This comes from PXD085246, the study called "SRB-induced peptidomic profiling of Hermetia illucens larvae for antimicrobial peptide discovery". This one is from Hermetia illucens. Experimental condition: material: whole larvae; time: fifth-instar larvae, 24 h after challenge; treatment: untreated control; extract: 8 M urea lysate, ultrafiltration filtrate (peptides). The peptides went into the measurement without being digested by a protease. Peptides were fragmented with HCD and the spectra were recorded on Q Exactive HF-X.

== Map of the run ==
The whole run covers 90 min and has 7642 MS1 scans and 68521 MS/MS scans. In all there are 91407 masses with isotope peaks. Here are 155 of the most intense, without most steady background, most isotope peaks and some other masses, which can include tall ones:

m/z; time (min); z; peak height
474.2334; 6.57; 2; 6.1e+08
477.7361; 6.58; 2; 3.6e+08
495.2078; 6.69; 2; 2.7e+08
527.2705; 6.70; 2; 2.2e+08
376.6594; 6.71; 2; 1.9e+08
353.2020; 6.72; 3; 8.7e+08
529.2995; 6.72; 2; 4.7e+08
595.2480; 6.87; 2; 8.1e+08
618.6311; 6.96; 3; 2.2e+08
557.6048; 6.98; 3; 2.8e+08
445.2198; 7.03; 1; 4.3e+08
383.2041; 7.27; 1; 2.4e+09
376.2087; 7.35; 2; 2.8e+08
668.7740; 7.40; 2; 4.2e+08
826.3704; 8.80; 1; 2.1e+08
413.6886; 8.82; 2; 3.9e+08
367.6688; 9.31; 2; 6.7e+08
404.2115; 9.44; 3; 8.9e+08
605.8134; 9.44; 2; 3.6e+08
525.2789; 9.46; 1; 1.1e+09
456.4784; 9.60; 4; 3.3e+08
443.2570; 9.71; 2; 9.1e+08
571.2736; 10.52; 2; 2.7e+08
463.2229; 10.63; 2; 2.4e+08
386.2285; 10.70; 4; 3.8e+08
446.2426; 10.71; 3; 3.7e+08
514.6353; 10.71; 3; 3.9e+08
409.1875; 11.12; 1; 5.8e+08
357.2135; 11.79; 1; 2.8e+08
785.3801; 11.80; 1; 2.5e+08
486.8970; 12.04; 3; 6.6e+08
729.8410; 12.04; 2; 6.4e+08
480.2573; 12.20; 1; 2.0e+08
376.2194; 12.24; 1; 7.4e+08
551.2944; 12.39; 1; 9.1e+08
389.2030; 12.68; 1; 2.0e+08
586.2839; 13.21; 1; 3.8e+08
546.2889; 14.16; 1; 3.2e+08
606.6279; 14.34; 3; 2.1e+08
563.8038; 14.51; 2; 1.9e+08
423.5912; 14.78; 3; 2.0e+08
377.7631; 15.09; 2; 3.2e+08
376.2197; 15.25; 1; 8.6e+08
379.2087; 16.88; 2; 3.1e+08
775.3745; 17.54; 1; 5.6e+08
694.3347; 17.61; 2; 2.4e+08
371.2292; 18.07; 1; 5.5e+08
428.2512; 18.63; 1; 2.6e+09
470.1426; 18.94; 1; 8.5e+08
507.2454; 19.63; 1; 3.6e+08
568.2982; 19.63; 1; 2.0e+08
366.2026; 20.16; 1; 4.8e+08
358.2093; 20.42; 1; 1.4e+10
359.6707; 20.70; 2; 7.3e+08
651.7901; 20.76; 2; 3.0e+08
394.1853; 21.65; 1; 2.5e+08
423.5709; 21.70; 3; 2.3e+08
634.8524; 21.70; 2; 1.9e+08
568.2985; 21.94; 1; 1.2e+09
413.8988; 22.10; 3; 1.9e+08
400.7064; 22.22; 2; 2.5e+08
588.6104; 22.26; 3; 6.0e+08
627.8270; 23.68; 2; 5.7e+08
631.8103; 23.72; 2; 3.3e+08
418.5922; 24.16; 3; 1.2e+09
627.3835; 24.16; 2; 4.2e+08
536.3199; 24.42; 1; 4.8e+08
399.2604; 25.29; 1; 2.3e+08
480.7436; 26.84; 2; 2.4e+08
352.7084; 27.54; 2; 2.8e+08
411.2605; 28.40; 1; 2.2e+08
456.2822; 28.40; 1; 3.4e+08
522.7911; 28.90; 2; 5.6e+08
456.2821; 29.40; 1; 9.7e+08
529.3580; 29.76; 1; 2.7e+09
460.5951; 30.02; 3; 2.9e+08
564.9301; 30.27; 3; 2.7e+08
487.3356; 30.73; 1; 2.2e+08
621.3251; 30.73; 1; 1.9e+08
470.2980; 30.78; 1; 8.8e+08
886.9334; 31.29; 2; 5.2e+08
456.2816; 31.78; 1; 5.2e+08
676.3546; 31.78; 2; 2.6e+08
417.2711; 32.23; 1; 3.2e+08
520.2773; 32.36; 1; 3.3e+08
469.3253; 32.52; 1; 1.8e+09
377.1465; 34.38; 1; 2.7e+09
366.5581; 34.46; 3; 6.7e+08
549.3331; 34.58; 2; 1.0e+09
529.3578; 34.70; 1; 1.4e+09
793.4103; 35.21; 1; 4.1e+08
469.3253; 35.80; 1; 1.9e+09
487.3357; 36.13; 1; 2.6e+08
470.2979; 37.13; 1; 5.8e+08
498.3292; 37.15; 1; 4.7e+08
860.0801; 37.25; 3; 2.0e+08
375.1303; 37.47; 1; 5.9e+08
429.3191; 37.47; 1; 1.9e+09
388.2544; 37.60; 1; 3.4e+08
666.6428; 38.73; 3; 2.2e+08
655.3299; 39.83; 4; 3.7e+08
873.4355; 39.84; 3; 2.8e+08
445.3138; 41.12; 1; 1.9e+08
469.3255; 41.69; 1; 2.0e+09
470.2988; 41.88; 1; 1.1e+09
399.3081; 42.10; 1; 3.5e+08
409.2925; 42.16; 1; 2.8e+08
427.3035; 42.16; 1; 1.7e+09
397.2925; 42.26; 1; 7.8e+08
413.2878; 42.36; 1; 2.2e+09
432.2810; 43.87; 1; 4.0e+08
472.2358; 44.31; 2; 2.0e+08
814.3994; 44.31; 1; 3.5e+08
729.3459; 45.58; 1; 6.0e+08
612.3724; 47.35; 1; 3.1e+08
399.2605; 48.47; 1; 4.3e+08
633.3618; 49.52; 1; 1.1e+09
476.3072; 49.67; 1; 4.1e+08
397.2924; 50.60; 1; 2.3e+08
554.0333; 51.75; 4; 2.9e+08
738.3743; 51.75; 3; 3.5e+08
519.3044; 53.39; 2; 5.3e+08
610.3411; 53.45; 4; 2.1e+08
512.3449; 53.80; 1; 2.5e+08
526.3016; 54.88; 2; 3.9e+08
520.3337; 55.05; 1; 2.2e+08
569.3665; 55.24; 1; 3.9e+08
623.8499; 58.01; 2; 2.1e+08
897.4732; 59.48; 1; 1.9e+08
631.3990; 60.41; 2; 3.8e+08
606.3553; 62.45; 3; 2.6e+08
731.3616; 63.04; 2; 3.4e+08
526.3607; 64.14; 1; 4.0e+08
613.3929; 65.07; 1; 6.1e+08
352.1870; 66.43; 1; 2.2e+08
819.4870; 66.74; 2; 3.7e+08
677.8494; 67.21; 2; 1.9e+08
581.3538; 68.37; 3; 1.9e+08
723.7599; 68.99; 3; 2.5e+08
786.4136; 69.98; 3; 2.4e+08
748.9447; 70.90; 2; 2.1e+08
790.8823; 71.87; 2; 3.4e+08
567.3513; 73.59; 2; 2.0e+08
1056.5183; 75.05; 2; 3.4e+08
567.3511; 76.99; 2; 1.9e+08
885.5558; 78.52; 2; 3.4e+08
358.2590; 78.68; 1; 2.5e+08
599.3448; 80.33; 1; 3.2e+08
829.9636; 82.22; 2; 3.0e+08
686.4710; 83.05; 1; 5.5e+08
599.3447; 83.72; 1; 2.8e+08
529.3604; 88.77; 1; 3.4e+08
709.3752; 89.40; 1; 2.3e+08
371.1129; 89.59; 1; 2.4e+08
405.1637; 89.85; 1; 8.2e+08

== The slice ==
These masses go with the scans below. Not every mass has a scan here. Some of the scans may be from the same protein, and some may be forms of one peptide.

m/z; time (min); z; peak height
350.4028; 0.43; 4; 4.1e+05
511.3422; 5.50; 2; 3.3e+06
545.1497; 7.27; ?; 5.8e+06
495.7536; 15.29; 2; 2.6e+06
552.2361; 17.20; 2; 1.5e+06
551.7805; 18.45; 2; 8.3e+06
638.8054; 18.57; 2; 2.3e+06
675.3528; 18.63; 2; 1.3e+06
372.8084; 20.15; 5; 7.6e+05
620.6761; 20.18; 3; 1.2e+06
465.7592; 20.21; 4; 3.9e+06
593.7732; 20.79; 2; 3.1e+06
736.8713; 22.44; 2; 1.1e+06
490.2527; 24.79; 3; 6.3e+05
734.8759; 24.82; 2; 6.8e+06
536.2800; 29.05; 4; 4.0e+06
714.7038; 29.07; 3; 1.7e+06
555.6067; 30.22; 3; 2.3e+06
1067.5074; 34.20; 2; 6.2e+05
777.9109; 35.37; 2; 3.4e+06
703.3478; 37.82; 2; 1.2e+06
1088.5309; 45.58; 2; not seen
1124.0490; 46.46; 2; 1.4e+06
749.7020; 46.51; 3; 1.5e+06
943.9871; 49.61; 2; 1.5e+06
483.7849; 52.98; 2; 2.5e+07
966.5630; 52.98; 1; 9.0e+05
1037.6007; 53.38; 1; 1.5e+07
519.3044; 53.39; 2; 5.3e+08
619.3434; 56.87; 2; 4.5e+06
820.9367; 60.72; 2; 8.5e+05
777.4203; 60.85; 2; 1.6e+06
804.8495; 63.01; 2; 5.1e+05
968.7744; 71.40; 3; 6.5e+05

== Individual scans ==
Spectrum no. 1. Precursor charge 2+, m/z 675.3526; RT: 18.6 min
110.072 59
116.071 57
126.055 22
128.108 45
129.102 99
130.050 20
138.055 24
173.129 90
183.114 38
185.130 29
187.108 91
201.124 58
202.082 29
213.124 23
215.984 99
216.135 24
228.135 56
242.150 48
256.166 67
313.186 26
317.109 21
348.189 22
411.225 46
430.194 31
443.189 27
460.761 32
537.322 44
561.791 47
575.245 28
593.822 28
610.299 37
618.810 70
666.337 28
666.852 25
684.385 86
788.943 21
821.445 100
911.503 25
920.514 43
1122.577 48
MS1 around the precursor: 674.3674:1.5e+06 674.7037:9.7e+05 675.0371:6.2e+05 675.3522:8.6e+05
Peaks accounted for: immonium H 110.072 | int(NS) 202.082 | b2 228.135 | int(NSD) 317.109 | y6(2+) 411.225 | b4 430.194 | y7(2+) 460.761 | y4 537.322 | y9(2+) 561.791 | y10-17(2+) 610.299 | y10(2+) 618.810 | y5 684.385 | y6 821.445 | y7 920.514 | y9 1122.577
Candidate peptides:
  INSDVHFAKRY - near certain, 99%
From: Large ribosomal subunit protein eL22 (HERILL_LOCUS10396, A0A7R8YWT9)

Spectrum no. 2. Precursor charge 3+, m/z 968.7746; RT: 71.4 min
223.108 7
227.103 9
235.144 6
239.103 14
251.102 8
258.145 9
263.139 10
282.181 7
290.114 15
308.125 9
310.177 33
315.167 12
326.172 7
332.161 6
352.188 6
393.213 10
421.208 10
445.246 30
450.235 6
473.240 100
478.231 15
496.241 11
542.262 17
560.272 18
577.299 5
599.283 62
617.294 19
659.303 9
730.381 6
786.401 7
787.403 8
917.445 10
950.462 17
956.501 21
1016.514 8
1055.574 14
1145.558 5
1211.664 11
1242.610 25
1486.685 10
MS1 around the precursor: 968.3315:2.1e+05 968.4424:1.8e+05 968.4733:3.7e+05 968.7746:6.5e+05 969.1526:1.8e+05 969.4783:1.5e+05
Peaks accounted for: none
Candidate peptides: unidentified

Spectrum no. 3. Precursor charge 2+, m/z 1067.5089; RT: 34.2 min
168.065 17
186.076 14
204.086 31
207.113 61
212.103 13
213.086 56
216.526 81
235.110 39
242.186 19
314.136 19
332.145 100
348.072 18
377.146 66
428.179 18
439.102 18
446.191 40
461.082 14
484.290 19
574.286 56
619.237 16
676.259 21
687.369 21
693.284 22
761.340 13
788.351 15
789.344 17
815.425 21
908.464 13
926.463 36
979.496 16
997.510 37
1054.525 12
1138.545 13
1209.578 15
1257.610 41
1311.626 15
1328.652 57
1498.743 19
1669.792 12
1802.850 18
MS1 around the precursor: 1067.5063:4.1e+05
Peaks accounted for: a2 207.113 | int(NP) 212.103 | int(PD) 213.086 | b2 235.110 | int(LK) 242.186 | y3-18 314.136 | y3 332.145 | y4-18 428.179 | y4 446.191 | y5 574.286 | b6-17 619.237 | b7-17 676.259 | y6 687.369 | b7 693.284 | b8-18 788.351 | b8-17 789.344 | y8 815.425 | y9-17 926.463 | y10-18 1054.525 | y12 1257.610 | y13-17 1311.626 | y13 1328.652 | y15 1498.743 | y17 1669.792 | b18 1802.850
Candidate peptides:
  AYETGNGIAGQEQGALKNPDT - near certain, 99%
From: Uncharacterized protein (HERILL_LOCUS130, A0A7R8U9P2)

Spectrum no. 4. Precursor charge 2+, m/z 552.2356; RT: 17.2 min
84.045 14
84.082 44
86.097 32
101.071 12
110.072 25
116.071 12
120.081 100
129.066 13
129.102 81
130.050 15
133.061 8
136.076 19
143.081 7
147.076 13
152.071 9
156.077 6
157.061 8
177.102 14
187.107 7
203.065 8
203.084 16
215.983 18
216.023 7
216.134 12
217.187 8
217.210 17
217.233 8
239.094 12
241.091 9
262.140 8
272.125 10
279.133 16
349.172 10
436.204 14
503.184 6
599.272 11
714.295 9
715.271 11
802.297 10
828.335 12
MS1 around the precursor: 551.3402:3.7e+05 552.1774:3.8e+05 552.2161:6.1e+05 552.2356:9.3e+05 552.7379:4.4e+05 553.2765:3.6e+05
Peaks accounted for: immonium K-17 84.082 | a2 101.071 | immonium F 120.081 | b2 129.066 | immonium Y 136.076 | y2 262.140 | y3 349.172 | y4 436.204 | y5 599.272 | y6 714.295 | y7 828.335
Candidate peptides:
  AGFNDYSSKD - near certain, 99%
From: Peptidase S1 domain-containing protein (HERILL_LOCUS3742, A0A7R8YPQ9)

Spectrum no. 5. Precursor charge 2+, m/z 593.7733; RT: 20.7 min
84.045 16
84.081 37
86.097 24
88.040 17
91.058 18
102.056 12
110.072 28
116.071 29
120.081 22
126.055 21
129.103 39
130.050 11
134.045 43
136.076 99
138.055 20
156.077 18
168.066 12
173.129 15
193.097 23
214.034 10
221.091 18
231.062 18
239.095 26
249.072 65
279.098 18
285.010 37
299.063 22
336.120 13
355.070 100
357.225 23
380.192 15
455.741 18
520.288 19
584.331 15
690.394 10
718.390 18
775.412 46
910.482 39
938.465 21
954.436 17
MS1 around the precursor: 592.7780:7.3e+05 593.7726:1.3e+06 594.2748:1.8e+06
Peaks accounted for: immonium D 88.040 | y1 134.045 | immonium Y 136.076 | a2 173.129 | y2-18 231.062 | y2 249.072 | int(GYD) 336.120 | b3 357.225 | b4 520.288 | a6 690.394 | b6 718.390 | b7 775.412
Candidate peptides:
  VTRYPTGYDD - near certain, 99%
From: Peptidase S1 domain-containing protein (HERILL_LOCUS3742, A0A7R8YPQ9)

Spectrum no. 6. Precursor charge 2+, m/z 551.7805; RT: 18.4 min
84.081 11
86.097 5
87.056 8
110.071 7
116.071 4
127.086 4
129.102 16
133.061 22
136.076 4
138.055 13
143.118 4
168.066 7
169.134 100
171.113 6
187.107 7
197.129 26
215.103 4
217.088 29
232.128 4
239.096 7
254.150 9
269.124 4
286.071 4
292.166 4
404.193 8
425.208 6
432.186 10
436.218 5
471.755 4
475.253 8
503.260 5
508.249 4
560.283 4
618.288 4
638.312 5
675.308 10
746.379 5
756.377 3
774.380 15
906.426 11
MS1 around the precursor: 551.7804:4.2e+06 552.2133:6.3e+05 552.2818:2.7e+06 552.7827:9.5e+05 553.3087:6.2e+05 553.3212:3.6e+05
Peaks accounted for: immonium K-17 84.081 | immonium N 87.056 | y1 133.061 | immonium Y 136.076 | a2 169.134 | b2 197.129 | y2-17 215.103 | y2 232.128 | b3 254.150 | int(GPN) 269.124 | int(YK) 292.166 | y7(2+) 425.208 | int(GPNY) 432.186 | b8(2+) 436.218 | y4 475.253 | y9(2+) 503.260 | int(PNYKD) 618.288 | y5 638.312 | y8 906.426
Candidate peptides:
  PVGPNYKDVN - near certain, 99%
From: alpha-glucosidase (HERILL_LOCUS11936, A0A7R8UZK0)

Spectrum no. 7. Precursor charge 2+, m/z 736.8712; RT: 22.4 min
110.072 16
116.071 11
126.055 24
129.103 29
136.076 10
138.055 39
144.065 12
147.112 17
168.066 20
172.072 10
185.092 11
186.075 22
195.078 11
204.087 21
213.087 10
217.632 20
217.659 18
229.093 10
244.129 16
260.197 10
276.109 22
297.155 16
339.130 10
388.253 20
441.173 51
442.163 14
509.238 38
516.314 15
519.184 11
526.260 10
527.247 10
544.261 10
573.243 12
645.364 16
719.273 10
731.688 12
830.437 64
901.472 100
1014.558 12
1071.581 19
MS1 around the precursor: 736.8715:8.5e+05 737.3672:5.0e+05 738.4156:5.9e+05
Peaks accounted for: y1-18 129.103 | y1 147.112 | int(GN) 172.072 | b2-18 213.087 | int(GNG) 229.093 | y2 260.197 | y4 388.253 | b5-18 441.173 | y5 516.314 | y8 830.437 | y9 901.472 | y10 1014.558 | y11 1071.581
Candidate peptides:
  ETGNGIAGQEQGALK - near certain, 99%
From: Uncharacterized protein (HERILL_LOCUS130, A0A7R8U9P2)

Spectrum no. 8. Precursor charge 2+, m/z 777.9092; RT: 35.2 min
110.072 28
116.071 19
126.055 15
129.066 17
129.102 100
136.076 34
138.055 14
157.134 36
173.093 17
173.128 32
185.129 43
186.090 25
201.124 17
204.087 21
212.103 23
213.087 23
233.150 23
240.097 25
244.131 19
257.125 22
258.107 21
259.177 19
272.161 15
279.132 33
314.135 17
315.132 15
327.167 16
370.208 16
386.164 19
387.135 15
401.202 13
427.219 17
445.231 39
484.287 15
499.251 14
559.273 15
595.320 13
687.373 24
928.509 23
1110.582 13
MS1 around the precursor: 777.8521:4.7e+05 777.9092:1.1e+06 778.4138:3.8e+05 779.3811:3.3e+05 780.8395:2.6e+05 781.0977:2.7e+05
Peaks accounted for: a2 157.134 | b2 185.129 | y2 233.150 | int(AGQ) 257.125 | int(PDT) 314.135 | int(GQE) 315.132 | b4 370.208 | int(QEQ) 386.164 | y4-18 427.219 | y4 445.231 | b5 499.251 | y5 559.273 | b12-18(2+) 595.320 | y6 687.373 | y9 928.509 | b11 1110.582
Candidate peptides:
  IAGQEQGALKNPDTL - near certain, 99%
From: Uncharacterized protein (HERILL_LOCUS130, A0A7R8U9P2)

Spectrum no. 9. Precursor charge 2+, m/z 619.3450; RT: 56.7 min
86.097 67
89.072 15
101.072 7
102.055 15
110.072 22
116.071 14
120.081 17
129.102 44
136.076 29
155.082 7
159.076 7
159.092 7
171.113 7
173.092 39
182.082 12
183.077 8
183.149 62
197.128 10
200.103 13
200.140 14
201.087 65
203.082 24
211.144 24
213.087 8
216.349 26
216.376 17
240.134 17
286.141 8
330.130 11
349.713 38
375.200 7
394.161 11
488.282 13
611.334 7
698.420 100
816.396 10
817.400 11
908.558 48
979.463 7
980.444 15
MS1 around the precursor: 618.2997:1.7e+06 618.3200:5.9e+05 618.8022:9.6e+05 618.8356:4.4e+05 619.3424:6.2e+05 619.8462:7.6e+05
Peaks accounted for: immonium L/I 86.097 | immonium E 102.055 | a2 173.092 | b2-18 183.077 | int(PI-28) 183.149 | b2 201.087 | int(PI) 211.144 | b3 330.130 | y6(2+) 349.713 | y3 375.200 | y4 488.282 | y6 698.420 | y8 908.558
Candidate peptides:
  AEEPIPILRAE - near certain, 99%
From: Uncharacterized protein (HERILL_LOCUS130, A0A7R8U9P2)

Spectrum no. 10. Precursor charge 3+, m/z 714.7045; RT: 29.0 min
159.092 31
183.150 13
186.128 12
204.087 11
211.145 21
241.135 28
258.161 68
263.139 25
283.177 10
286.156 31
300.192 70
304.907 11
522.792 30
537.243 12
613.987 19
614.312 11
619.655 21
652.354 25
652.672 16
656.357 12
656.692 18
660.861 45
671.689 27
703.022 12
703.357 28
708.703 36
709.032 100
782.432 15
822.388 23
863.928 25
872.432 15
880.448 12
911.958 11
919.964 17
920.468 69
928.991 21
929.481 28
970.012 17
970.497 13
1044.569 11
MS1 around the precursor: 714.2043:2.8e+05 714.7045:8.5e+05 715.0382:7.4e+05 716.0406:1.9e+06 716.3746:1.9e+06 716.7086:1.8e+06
Peaks accounted for: immonium W 159.092 | a2 258.161 | b2 286.156 | y16(3+) 619.655 | y11-17(2+) 652.354 | y17(3+) 652.672 | y11(2+) 660.861 | parent-18(3+) 708.703 | parent-17(3+) 709.032 | b7 822.388 | y15-17(2+) 863.928 | y15(2+) 872.432 | y8 880.448 | b15(2+) 919.964 | y16-17(2+) 920.468 | y16(2+) 928.991 | y17-17(2+) 970.012
Candidate peptides:
  WVLGNHDQRRVASRYGVE - very likely, 90%
From: alpha-glucosidase (HERILL_LOCUS11936, A0A7R8UZK0)

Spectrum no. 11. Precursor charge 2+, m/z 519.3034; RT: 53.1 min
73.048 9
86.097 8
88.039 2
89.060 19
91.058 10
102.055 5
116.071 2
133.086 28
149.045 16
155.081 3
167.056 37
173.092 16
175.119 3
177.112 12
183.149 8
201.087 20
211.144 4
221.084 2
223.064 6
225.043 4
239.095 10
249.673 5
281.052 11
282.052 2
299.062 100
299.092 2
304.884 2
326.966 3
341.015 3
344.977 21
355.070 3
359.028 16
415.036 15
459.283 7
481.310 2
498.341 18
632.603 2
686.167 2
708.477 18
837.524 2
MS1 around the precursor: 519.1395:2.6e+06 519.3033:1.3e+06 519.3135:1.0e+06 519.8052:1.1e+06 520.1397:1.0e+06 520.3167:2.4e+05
Against scan 9, the neutral mass is about 200.08 Da lighter. Shared peaks include that scan's b2. Moved by the same mass, divided by the ion's charge: that scan's y3 to 175.119 (y1 here), y6 to 498.341 (y4 here), y6(2+) to 249.673 (y4(2+) here), y8 to 708.477 (y6 here).
Peaks accounted for: immonium L/I 86.097 | immonium E 102.055 | a2 173.092 | y1 175.119 | b2 201.087 | y4(2+) 249.673 | y4-17 481.310 | y4 498.341 | y6 708.477 | y7 837.524
Candidate peptides:
  AEEPIPILR - very likely, 95%
From: Uncharacterized protein (HERILL_LOCUS130, A0A7R8U9P2)

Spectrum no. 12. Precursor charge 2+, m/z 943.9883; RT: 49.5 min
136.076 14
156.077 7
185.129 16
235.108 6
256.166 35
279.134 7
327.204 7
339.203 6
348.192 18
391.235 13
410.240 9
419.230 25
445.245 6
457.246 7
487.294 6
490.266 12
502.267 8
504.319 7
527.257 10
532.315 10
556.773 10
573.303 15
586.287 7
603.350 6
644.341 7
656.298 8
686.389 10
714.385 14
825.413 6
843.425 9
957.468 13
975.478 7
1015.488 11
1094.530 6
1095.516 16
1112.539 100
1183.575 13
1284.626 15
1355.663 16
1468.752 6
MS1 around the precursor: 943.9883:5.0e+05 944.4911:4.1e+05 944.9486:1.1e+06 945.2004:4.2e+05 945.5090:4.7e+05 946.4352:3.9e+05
Peaks accounted for: immonium Y 136.076 | y1 156.077 | b2 185.129 | int(AY) 235.108 | b3 256.166 | int(LAY) 348.192 | a4 391.235 | b4 419.230 | int(PPYV) 457.246 | a5 504.319 | y4 527.257 | b5 532.315 | y9(2+) 556.773 | int(PPYVE) 586.287 | b6 603.350 | y5 656.298 | b7-18 686.389 | int(PPYVEK) 714.385 | y8 1015.488 | y9-18 1094.530 | y9-17 1095.516 | y9 1112.539 | y10 1183.575 | y11 1284.626 | y12 1355.663 | y13 1468.752
Candidate peptides:
  ALAYLATAPPYVEKENH - near certain, 99%
From: Uncharacterized protein (HERILL_LOCUS130, A0A7R8U9P2)

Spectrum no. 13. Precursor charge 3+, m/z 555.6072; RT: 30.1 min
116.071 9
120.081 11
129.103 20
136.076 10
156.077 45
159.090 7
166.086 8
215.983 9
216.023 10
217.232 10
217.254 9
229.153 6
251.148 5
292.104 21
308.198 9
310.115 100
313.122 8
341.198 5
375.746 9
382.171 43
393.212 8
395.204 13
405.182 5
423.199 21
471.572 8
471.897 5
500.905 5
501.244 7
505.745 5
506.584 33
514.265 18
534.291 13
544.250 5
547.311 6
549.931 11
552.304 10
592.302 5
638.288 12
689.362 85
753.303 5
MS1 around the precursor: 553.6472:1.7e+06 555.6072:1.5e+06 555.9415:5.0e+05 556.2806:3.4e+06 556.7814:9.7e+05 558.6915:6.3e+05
Peaks accounted for: immonium F 120.081 | immonium Y 136.076 | immonium W 159.090 | y1 166.086 | b7-17(2+) 505.745 | b7(2+) 514.265 | parent-17(3+) 549.931 | y5 638.288 | y6 753.303
Candidate peptides:
  HRRYLWDNRDSF - likely, 75%
From: Peptidase S1 domain-containing protein (HERILL_LOCUS3742, A0A7R8YPQ9), if the peptide is right

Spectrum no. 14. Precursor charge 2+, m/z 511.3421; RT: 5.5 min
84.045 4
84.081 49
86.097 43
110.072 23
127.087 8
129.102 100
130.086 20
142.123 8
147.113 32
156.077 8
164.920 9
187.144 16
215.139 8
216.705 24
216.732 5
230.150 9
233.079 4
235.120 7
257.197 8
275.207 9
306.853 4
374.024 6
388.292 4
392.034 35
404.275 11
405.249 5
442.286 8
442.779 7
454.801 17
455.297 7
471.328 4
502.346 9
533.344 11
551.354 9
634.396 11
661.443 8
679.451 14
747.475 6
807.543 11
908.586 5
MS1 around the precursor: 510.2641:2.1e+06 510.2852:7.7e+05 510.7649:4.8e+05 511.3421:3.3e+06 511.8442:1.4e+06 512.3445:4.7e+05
Peaks accounted for: immonium K-17 84.081 | immonium L/I 86.097 | y1-18 129.102 | y1-17 130.086 | y1 147.113 | a2 187.144 | b2 215.139 | y2-18 257.197 | y2 275.207 | y3 388.292 | y6(2+) 404.275 | int(KYL) 405.249 | y7(2+) 454.801 | b4 471.328 | y4-18 533.344 | y4 551.354 | b5 634.396 | y5 679.451 | b6 747.475 | y6 807.543 | y7 908.586
Candidate peptides:
  LTKKYLKK - near certain, 99%
From: Large ribosomal subunit protein eL22 (HERILL_LOCUS10396, A0A7R8YWT9)

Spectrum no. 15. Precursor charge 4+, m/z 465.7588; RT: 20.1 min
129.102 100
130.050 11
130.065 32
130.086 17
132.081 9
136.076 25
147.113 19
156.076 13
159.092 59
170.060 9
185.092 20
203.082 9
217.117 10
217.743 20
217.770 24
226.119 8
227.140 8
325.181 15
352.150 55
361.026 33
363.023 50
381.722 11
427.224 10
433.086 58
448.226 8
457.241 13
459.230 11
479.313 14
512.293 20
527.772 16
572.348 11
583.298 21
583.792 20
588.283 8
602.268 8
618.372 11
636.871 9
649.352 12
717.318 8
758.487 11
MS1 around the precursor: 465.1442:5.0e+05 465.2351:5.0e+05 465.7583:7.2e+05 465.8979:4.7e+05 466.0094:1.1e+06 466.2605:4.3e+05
Peaks accounted for: y1-18 129.102 | y1-17 130.086 | y1 147.113 | immonium W 159.092 | b4 459.230 | y8(2+) 479.313 | y9(2+) 572.348 | b5 588.283 | y10(2+) 636.871 | b6 717.318 | y6 758.487
Candidate peptides:
  KGSWEEWAKKQNIKK - very likely, 90%
From: Rhodanese domain-containing protein (HERILL_LOCUS3782, A0A7R8UHH7)

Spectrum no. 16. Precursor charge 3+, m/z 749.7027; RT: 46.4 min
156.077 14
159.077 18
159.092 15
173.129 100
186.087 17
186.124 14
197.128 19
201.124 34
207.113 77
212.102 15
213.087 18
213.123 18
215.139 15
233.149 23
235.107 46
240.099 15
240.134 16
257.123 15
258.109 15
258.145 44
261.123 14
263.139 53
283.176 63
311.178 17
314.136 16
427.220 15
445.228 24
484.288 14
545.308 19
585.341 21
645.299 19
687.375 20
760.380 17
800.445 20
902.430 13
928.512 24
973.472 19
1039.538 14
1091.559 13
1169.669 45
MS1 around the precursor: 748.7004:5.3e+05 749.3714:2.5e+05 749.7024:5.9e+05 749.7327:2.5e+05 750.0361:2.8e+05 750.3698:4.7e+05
Against scan 3, this peptide measures about 113.08 Da heavier. The peaks in common include scan 3's b2. Moved by the same mass: scan 3's y3 to 445.228 (y4 here), y5 to 687.375 (y6 here), y6 to 800.445 (y7 here), y8 to 928.512 (y9 here).
Peaks accounted for: a2 207.113 | y2-18 215.139 | y2 233.149 | b2 235.107 | int(AGQ) 257.123 | int(PDT) 314.136 | y4-18 427.220 | y4 445.228 | y6 687.375 | y7 800.445 | y9 928.512 | y10-17 1039.538
Candidate peptides:
  AYETGNGIAGQEQGALKNPDTL - very likely, 90%
From: Uncharacterized protein (HERILL_LOCUS130, A0A7R8U9P2)

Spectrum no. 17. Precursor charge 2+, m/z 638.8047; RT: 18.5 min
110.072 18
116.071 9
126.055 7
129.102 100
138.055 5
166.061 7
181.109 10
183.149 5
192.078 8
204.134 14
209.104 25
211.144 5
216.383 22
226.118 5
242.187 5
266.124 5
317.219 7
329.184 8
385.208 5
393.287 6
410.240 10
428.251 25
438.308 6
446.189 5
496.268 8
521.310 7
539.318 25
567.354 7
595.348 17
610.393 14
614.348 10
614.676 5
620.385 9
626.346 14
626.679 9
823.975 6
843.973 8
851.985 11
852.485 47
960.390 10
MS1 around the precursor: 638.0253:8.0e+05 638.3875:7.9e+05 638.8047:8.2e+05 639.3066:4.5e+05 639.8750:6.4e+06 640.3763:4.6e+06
Peaks accounted for: y2 204.134 | b2-18 226.118 | y3 317.219 | b4 446.189 | b10 960.390
Candidate peptides:
  KDSDGDGIGDLKG - very likely, 90%
From: alpha-glucosidase (HERILL_LOCUS11936, A0A7R8UZK0)

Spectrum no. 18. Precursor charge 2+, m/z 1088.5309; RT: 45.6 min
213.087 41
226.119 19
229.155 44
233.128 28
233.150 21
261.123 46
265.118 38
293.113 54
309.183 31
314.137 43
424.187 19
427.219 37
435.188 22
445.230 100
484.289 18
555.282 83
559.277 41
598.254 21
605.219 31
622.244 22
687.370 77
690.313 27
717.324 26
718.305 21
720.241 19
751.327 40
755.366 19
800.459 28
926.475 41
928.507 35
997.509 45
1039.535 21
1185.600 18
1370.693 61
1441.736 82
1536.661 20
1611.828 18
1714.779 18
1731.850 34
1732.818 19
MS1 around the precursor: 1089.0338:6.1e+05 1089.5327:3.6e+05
Relative to scan 16, this peptide measures about 71.04 Da lighter. Recurring here: scan 16's y2, y4, y6, y7 and y9.
Peaks accounted for: int(PD) 213.087 | y2 233.150 | a2 265.118 | b2 293.113 | int(PDT) 314.137 | y4-18 427.219 | y4 445.230 | y5 559.277 | b6-17 605.219 | b6 622.244 | y6 687.370 | b7-18 717.324 | b7-17 718.305 | y7 800.459 | y9 928.507 | y10-17 1039.535 | y11 1185.600 | y13 1370.693 | y14 1441.736 | y16 1611.828 | b17-17 1714.779 | b17 1731.850
Candidate peptides:
  YETGNGIAGQEQGALKNPDTL - near certain, 99%
From: Uncharacterized protein (HERILL_LOCUS130, A0A7R8U9P2)

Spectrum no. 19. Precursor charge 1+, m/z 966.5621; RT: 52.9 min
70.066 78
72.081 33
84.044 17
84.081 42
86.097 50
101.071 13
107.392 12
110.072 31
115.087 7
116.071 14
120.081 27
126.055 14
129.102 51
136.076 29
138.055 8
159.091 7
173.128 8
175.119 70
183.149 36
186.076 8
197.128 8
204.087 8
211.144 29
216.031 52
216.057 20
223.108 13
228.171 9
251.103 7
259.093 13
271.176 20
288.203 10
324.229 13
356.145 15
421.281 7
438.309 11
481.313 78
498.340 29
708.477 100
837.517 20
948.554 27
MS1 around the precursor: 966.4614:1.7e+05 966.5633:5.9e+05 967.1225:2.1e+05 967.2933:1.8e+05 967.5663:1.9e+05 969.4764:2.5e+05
Relative to scan 11, the neutral mass is about 71.04 Da lighter. Shared peaks include that scan's y1, y4, y6 and y7.
Peaks accounted for: immonium P 70.066 | immonium E-18 84.044 | immonium L/I 86.097 | y1 175.119 | int(PI-28) 183.149 | int(PI) 211.144 | b2 259.093 | y2 288.203 | int(IPI) 324.229 | b3 356.145 | int(PIPI) 421.281 | y4-17 481.313 | y4 498.340 | y6 708.477 | y7 837.517 | parent-18 948.554
Candidate peptides:
  EEPIPILR - near certain, 99%
From: Uncharacterized protein (HERILL_LOCUS130, A0A7R8U9P2)

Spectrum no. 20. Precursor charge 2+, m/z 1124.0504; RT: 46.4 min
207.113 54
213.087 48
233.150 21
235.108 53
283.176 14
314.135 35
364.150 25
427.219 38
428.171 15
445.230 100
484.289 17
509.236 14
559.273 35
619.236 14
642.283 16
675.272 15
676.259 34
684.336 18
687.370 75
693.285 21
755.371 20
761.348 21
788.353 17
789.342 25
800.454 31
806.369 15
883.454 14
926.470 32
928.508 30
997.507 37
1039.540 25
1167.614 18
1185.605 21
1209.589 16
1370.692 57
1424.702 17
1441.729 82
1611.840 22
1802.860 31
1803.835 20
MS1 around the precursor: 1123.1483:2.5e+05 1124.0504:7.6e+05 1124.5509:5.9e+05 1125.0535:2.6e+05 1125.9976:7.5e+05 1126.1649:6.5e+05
The same neutral mass as scan 16, in a different charge state and at about the same time. The peaks in common include scan 16's b2, y2, y4, y6, y7 and y9.
Peaks accounted for: a2 207.113 | int(PD) 213.087 | y2 233.150 | b2 235.108 | int(PDT) 314.135 | b3 364.150 | y4-18 427.219 | y4 445.230 | y5 559.273 | b6-17 619.236 | b7-18 675.272 | b7-17 676.259 | y6 687.370 | b7 693.285 | b8-18 788.353 | b8-17 789.342 | y7 800.454 | b8 806.369 | y9 928.508 | y10-17 1039.540 | y11 1185.605 | y13 1370.692 | y14-17 1424.702 | y14 1441.729 | y16 1611.840 | b18 1802.860
Candidate peptides:
  AYETGNGIAGQEQGALKNPDTL - near certain, 99%
From: Uncharacterized protein (HERILL_LOCUS130, A0A7R8U9P2)

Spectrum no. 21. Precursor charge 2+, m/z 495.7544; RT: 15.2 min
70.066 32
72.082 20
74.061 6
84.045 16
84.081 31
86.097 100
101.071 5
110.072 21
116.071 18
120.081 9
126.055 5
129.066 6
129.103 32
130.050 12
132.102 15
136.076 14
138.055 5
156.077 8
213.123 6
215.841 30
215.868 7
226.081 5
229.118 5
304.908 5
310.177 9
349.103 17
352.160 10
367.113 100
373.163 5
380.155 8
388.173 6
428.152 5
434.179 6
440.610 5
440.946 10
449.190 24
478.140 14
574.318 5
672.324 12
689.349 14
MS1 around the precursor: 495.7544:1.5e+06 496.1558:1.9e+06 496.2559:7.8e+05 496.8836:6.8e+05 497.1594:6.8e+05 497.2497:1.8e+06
Peaks accounted for: none
Candidate peptides: no confident match

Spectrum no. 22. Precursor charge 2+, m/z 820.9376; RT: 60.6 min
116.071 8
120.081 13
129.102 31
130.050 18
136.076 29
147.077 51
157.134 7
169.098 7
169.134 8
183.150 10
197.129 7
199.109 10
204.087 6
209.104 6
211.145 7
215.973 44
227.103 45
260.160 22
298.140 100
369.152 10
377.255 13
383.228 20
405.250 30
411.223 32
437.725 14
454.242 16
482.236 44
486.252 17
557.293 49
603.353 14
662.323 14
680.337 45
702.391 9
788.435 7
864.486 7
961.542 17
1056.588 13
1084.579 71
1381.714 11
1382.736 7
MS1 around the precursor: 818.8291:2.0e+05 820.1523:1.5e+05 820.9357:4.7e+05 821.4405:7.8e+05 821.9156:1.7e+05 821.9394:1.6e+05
Peaks accounted for: y1-17 130.050 | y1 147.077 | int(LP-28) 183.150 | int(PT) 199.109 | int(LP) 211.145 | int(PE) 227.103 | y2 260.160 | int(PEA) 298.140 | b4 369.152 | int(PPPI) 405.250 | int(IPEA) 411.223 | b9(2+) 437.725 | a5 454.242 | b5 482.236 | b10(2+) 486.252 | y5 557.293 | int(PTPPPI) 603.353 | b7-18 662.323 | b7 680.337 | y8 864.486 | y9 961.542 | a11 1056.588 | b11 1084.579 | b14 1381.714
Candidate peptides:
  SGSHLPTPPPIPEAIQ - near certain, 99%
From: Uncharacterized protein (HERILL_LOCUS130, A0A7R8U9P2)

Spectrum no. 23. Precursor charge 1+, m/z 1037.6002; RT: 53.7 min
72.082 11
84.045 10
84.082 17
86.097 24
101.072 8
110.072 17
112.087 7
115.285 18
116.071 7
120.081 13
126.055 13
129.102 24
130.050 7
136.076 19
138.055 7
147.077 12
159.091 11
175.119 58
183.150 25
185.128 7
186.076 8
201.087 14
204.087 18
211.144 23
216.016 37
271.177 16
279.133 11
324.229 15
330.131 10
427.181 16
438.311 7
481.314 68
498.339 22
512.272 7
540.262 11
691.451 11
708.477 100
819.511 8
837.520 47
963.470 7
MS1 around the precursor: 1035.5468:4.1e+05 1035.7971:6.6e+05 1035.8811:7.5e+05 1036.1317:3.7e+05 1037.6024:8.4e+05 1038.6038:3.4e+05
The same neutral mass as scan 11, in a different charge state. The peaks in common include scan 11's b2, y1, y4, y6 and y7.
Peaks accounted for: immonium E-18 84.045 | immonium L/I 86.097 | immonium R-17 112.087 | y1 175.119 | int(PI-28) 183.150 | b2 201.087 | int(PI) 211.144 | int(IPI) 324.229 | b3 330.131 | b4 427.181 | y4-17 481.314 | y4 498.339 | a5 512.272 | b5 540.262 | y6-17 691.451 | y6 708.477 | y7-18 819.511 | y7 837.520
Candidate peptides:
  AEEPIPILR - near certain, 99%
From: Uncharacterized protein (HERILL_LOCUS130, A0A7R8U9P2)

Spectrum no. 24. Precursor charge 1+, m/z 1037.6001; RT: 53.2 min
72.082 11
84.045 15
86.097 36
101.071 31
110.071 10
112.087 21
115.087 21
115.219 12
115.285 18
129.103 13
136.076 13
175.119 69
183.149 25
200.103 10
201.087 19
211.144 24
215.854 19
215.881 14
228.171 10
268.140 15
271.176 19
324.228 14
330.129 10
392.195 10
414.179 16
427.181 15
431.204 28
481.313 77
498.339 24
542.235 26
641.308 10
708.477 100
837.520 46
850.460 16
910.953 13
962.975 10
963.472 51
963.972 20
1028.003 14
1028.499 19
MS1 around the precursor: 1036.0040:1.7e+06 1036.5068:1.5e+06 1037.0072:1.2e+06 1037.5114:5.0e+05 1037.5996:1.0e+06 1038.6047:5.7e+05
The same precursor as scan 23. The peaks in common include scan 23's b2, b3, b4, y1, y4, y6 and y7.
Peaks accounted for: immonium E-18 84.045 | immonium L/I 86.097 | immonium R-17 112.087 | y1 175.119 | int(PI-28) 183.149 | b2 201.087 | int(PI) 211.144 | int(IPI) 324.228 | b3 330.129 | b4 427.181 | y4-17 481.313 | y4 498.339 | y6 708.477 | y7 837.520
Candidate peptides:
  AEEPIPILR - near certain, 99%
From: Uncharacterized protein (HERILL_LOCUS130, A0A7R8U9P2)

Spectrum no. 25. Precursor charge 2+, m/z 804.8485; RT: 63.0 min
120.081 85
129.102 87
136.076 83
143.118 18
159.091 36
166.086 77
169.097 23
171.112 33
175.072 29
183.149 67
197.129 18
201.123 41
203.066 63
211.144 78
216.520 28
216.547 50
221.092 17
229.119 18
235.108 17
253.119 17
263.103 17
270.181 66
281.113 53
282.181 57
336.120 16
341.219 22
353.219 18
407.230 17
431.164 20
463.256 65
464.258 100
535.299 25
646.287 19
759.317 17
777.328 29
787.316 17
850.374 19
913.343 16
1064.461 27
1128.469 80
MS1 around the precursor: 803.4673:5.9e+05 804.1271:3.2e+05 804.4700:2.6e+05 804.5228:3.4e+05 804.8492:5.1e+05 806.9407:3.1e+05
Peaks accounted for: immonium F 120.081 | immonium Y 136.076 | y1 166.086 | y2-18 263.103 | y2 281.113 | int(GYD) 336.120 | b6 646.287 | y6 759.317 | b8 850.374 | b10-64 1064.461 | b10 1128.469
Candidate peptides:
  KSPM[+15.9949]ADFGYDISDF - very likely, 90%
From: alpha-glucosidase (HERILL_LOCUS11936, A0A7R8UZK0)

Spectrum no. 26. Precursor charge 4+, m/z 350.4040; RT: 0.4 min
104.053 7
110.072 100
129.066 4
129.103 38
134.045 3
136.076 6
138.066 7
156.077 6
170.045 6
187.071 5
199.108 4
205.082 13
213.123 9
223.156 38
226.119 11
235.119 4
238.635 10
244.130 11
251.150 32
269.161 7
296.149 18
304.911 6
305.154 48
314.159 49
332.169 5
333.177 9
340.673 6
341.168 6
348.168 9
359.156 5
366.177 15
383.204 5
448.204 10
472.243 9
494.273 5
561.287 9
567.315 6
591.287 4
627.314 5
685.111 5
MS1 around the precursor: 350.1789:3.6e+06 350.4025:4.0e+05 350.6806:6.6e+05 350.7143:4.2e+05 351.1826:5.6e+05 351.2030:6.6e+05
Peaks accounted for: none
Candidate peptides: no confident match

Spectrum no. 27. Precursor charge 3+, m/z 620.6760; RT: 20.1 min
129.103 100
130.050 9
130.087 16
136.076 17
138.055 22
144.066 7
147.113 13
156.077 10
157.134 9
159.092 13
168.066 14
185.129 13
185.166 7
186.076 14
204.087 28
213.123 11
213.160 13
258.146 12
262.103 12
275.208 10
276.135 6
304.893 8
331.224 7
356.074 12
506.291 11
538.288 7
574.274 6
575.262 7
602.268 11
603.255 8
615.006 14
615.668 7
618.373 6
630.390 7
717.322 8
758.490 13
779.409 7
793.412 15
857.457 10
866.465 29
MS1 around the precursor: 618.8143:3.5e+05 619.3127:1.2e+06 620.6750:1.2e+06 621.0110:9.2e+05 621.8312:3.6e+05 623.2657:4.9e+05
The same neutral mass as scan 15, at another charge and at about the same time. Recurring here: scan 15's b6, y1 and y6.
Peaks accounted for: y1-18 129.103 | y1-17 130.087 | y1 147.113 | immonium W 159.092 | y2 275.208 | parent-17(3+) 615.006 | y5 630.390 | b6 717.322 | y6 758.490 | b13(2+) 793.412 | b14(2+) 857.457 | y14(2+) 866.465
Candidate peptides:
  KGSWEEWAKKQNIKK - very likely, 90%
From: Rhodanese domain-containing protein (HERILL_LOCUS3782, A0A7R8UHH7)

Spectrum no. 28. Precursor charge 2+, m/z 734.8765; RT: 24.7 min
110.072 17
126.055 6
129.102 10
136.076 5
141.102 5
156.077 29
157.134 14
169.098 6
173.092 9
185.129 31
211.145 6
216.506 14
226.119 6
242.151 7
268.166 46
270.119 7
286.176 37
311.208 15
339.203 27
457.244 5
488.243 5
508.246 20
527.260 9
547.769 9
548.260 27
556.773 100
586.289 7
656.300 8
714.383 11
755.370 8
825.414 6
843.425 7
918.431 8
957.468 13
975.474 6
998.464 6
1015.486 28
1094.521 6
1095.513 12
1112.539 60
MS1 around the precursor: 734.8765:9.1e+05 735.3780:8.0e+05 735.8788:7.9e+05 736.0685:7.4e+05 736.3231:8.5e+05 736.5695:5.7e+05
Compared with scan 12, the neutral mass is about 418.22 Da lighter. Shared peaks include that scan's y1, y4, y5, y8, y9 and y9(2+). Shifted by that mass: scan 12's b6 to 185.129 (b2 here).
Peaks accounted for: immonium H 110.072 | immonium Y 136.076 | int(AP-28) 141.102 | y1 156.077 | a2 157.134 | int(AP) 169.098 | int(AT) 173.092 | b2 185.129 | b3-18 268.166 | y2 270.119 | b3 286.176 | b4-18 339.203 | int(PPYV) 457.244 | y8(2+) 508.246 | y4 527.260 | y9-18(2+) 547.769 | y9-17(2+) 548.260 | y9(2+) 556.773 | int(PPYVE) 586.289 | y5 656.300 | b7 714.383 | y6 755.370 | y7 918.431 | y8-17 998.464 | y8 1015.486 | y9-18 1094.521 | y9-17 1095.513 | y9 1112.539
Candidate peptides:
  LATAPPYVEKENH - near certain, 99%
From: Uncharacterized protein (HERILL_LOCUS130, A0A7R8U9P2)

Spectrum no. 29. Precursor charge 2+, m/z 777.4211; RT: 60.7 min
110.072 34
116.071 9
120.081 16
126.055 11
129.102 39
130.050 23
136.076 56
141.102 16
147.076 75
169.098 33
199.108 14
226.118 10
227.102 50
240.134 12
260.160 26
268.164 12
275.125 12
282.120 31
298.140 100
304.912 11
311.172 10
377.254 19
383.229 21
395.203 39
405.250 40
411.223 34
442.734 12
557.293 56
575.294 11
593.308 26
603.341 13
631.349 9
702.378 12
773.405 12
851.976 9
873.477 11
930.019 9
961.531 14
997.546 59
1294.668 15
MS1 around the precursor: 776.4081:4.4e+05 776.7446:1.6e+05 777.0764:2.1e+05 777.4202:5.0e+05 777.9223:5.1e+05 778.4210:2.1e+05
Relative to scan 22, this peptide measures about 87.03 Da lighter. Shared peaks include that scan's y1, y2, y5 and y9. Moved by the same mass, divided by the ion's charge: scan 22's b4 to 282.120 (b3 here), b5 to 395.203 (b4 here), b7 to 593.308 (b6 here), b10(2+) to 442.734 (b9(2+) here), b11 to 997.546 (b10 here).
Peaks accounted for: immonium H 110.072 | y1-17 130.050 | y1 147.076 | int(PT) 199.108 | int(PE) 227.102 | y2 260.160 | b3 282.120 | int(PEA) 298.140 | b4 395.203 | int(PPPI) 405.250 | int(IPEA) 411.223 | b9(2+) 442.734 | y5 557.293 | b6-18 575.294 | b6 593.308 | int(PPPIPE) 631.349 | y9 961.531 | b10 997.546 | b13 1294.668
Candidate peptides:
  GSHLPTPPPIPEAIQ - near certain, 99%
From: Uncharacterized protein (HERILL_LOCUS130, A0A7R8U9P2)

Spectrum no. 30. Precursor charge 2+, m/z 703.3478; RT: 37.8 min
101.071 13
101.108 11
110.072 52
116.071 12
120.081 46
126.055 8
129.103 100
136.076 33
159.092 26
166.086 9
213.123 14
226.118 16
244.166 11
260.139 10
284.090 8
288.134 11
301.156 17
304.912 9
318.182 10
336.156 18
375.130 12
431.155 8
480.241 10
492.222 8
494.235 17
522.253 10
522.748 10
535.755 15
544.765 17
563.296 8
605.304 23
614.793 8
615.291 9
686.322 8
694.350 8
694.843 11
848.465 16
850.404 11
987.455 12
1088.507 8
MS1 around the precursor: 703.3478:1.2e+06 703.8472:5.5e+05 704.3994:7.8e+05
Peaks accounted for: a1 101.108 | immonium H 110.072 | immonium F 120.081 | immonium W 159.092 | b2-17 226.118 | int(TW-28) 260.139 | int(TW) 288.134 | y2 318.182 | int(FST) 336.156 | b10(2+) 494.235 | b11-18(2+) 535.755 | b11(2+) 544.765 | b6 605.304 | parent-18(2+) 694.350 | parent-17(2+) 694.843 | b9 850.404 | b10 987.455 | b11 1088.507
Candidate peptides:
  KNAGFSTGSHTWL - very likely, 90%
From: alpha-glucosidase (HERILL_LOCUS11936, A0A7R8UZK0)

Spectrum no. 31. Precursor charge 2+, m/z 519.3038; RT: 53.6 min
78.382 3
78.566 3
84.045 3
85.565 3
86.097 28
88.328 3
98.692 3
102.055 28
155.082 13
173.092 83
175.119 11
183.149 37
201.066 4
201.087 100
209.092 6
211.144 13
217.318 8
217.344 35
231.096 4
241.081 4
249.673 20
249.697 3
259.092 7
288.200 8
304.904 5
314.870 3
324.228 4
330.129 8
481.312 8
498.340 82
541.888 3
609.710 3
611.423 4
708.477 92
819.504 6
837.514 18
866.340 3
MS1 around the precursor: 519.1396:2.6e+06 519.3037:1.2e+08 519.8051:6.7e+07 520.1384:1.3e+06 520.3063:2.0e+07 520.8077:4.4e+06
Same neutral mass as scan 23, in a different charge state and at about the same time. Recurring here: scan 23's b2, b3, y1, y4, y6 and y7.
Peaks accounted for: immonium E-18 84.045 | immonium L/I 86.097 | immonium E 102.055 | a2 173.092 | y1 175.119 | int(PI-28) 183.149 | b2 201.087 | int(PI) 211.144 | int(EE-28) 231.096 | int(EE-18) 241.081 | y4(2+) 249.673 | int(EE) 259.092 | y2 288.200 | int(IPI) 324.228 | b3 330.129 | y4-17 481.312 | y4 498.340 | y5 611.423 | y6 708.477 | y7-18 819.504 | y7 837.514
Candidate peptides:
  AEEPIPILR - near certain, 99%
From: Uncharacterized protein (HERILL_LOCUS130, A0A7R8U9P2)

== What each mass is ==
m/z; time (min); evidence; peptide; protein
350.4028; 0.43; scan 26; no label; -
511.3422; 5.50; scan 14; LTKKYLKK; Large ribosomal subunit protein eL22 (A0A7R8YWT9)
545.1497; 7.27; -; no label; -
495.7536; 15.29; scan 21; no label; -
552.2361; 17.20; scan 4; AGFNDYSSKD; Peptidase S1 domain-containing protein (A0A7R8YPQ9)
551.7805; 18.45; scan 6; PVGPNYKDVN; alpha-glucosidase (A0A7R8UZK0)
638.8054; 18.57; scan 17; KDSDGDGIGDLKG; alpha-glucosidase (A0A7R8UZK0)
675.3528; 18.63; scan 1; INSDVHFAKRY; Large ribosomal subunit protein eL22 (A0A7R8YWT9)
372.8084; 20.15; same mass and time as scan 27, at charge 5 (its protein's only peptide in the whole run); KGSWEEWAKKQNIKK; Rhodanese domain-containing protein (A0A7R8UHH7) (rests on one peptide)
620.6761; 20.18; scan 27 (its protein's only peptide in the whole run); KGSWEEWAKKQNIKK; Rhodanese domain-containing protein (A0A7R8UHH7) (rests on one peptide)
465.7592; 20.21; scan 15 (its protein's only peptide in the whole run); KGSWEEWAKKQNIKK; Rhodanese domain-containing protein (A0A7R8UHH7) (rests on one peptide)
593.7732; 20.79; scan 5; VTRYPTGYDD; Peptidase S1 domain-containing protein (A0A7R8YPQ9)
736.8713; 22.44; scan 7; ETGNGIAGQEQGALK; Uncharacterized protein (A0A7R8U9P2)
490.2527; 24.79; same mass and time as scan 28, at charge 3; LATAPPYVEKENH; Uncharacterized protein (A0A7R8U9P2)
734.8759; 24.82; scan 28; LATAPPYVEKENH; Uncharacterized protein (A0A7R8U9P2)
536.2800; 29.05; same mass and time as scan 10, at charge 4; WVLGNHDQRRVASRYGVE; alpha-glucosidase (A0A7R8UZK0)
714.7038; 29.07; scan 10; WVLGNHDQRRVASRYGVE; alpha-glucosidase (A0A7R8UZK0)
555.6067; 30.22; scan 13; HRRYLWDNRDSF (uncertain); Peptidase S1 domain-containing protein (A0A7R8YPQ9), if the peptide is right
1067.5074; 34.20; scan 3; AYETGNGIAGQEQGALKNPDT; Uncharacterized protein (A0A7R8U9P2)
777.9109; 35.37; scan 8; IAGQEQGALKNPDTL; Uncharacterized protein (A0A7R8U9P2)
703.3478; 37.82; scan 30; KNAGFSTGSHTWL; alpha-glucosidase (A0A7R8UZK0)
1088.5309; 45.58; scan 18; YETGNGIAGQEQGALKNPDTL; Uncharacterized protein (A0A7R8U9P2)
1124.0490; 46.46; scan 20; AYETGNGIAGQEQGALKNPDTL; Uncharacterized protein (A0A7R8U9P2)
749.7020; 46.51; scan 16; AYETGNGIAGQEQGALKNPDTL; Uncharacterized protein (A0A7R8U9P2)
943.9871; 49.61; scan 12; ALAYLATAPPYVEKENH; Uncharacterized protein (A0A7R8U9P2)
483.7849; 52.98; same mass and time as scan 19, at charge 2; EEPIPILR; Uncharacterized protein (A0A7R8U9P2)
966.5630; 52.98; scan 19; EEPIPILR; Uncharacterized protein (A0A7R8U9P2)
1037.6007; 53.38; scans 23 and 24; AEEPIPILR; Uncharacterized protein (A0A7R8U9P2)
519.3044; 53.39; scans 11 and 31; AEEPIPILR; Uncharacterized protein (A0A7R8U9P2)
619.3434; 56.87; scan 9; AEEPIPILRAE; Uncharacterized protein (A0A7R8U9P2)
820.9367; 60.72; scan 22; SGSHLPTPPPIPEAIQ; Uncharacterized protein (A0A7R8U9P2)
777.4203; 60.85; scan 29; GSHLPTPPPIPEAIQ; Uncharacterized protein (A0A7R8U9P2)
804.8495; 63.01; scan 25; KSPM[+15.9949]ADFGYDISDF; alpha-glucosidase (A0A7R8UZK0)
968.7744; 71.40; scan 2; no label; -

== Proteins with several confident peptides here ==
- Scans 1 and 14: 2 peptides of Large ribosomal subunit protein eL22 (HERILL_LOCUS10396, A0A7R8YWT9). These scans cover residues 209-219 and 223-230 of its 265 residues.
- Scans 3, 7, 8, 9, 11, 12, 16, 18, 19, 20, 22, 23, 24, 28, 29 and 31: 12 peptides of Uncharacterized protein (HERILL_LOCUS130, A0A7R8U9P2). These scans cover residues 17-27, 39-60, 90-105 and 107-123 of its 123 residues.
- Scans 4 and 5: 2 peptides of Peptidase S1 domain-containing protein (HERILL_LOCUS3742, A0A7R8YPQ9). These scans cover residues 23-32 and 65-74 of its 175 residues. Scan 13 may belong here too.
- Scans 6, 10, 17, 25 and 30: 5 peptides of alpha-glucosidase (HERILL_LOCUS11936, A0A7R8UZK0). These scans cover residues 482-494, 517-530, 800-817 and 884-906 of its 1022 residues.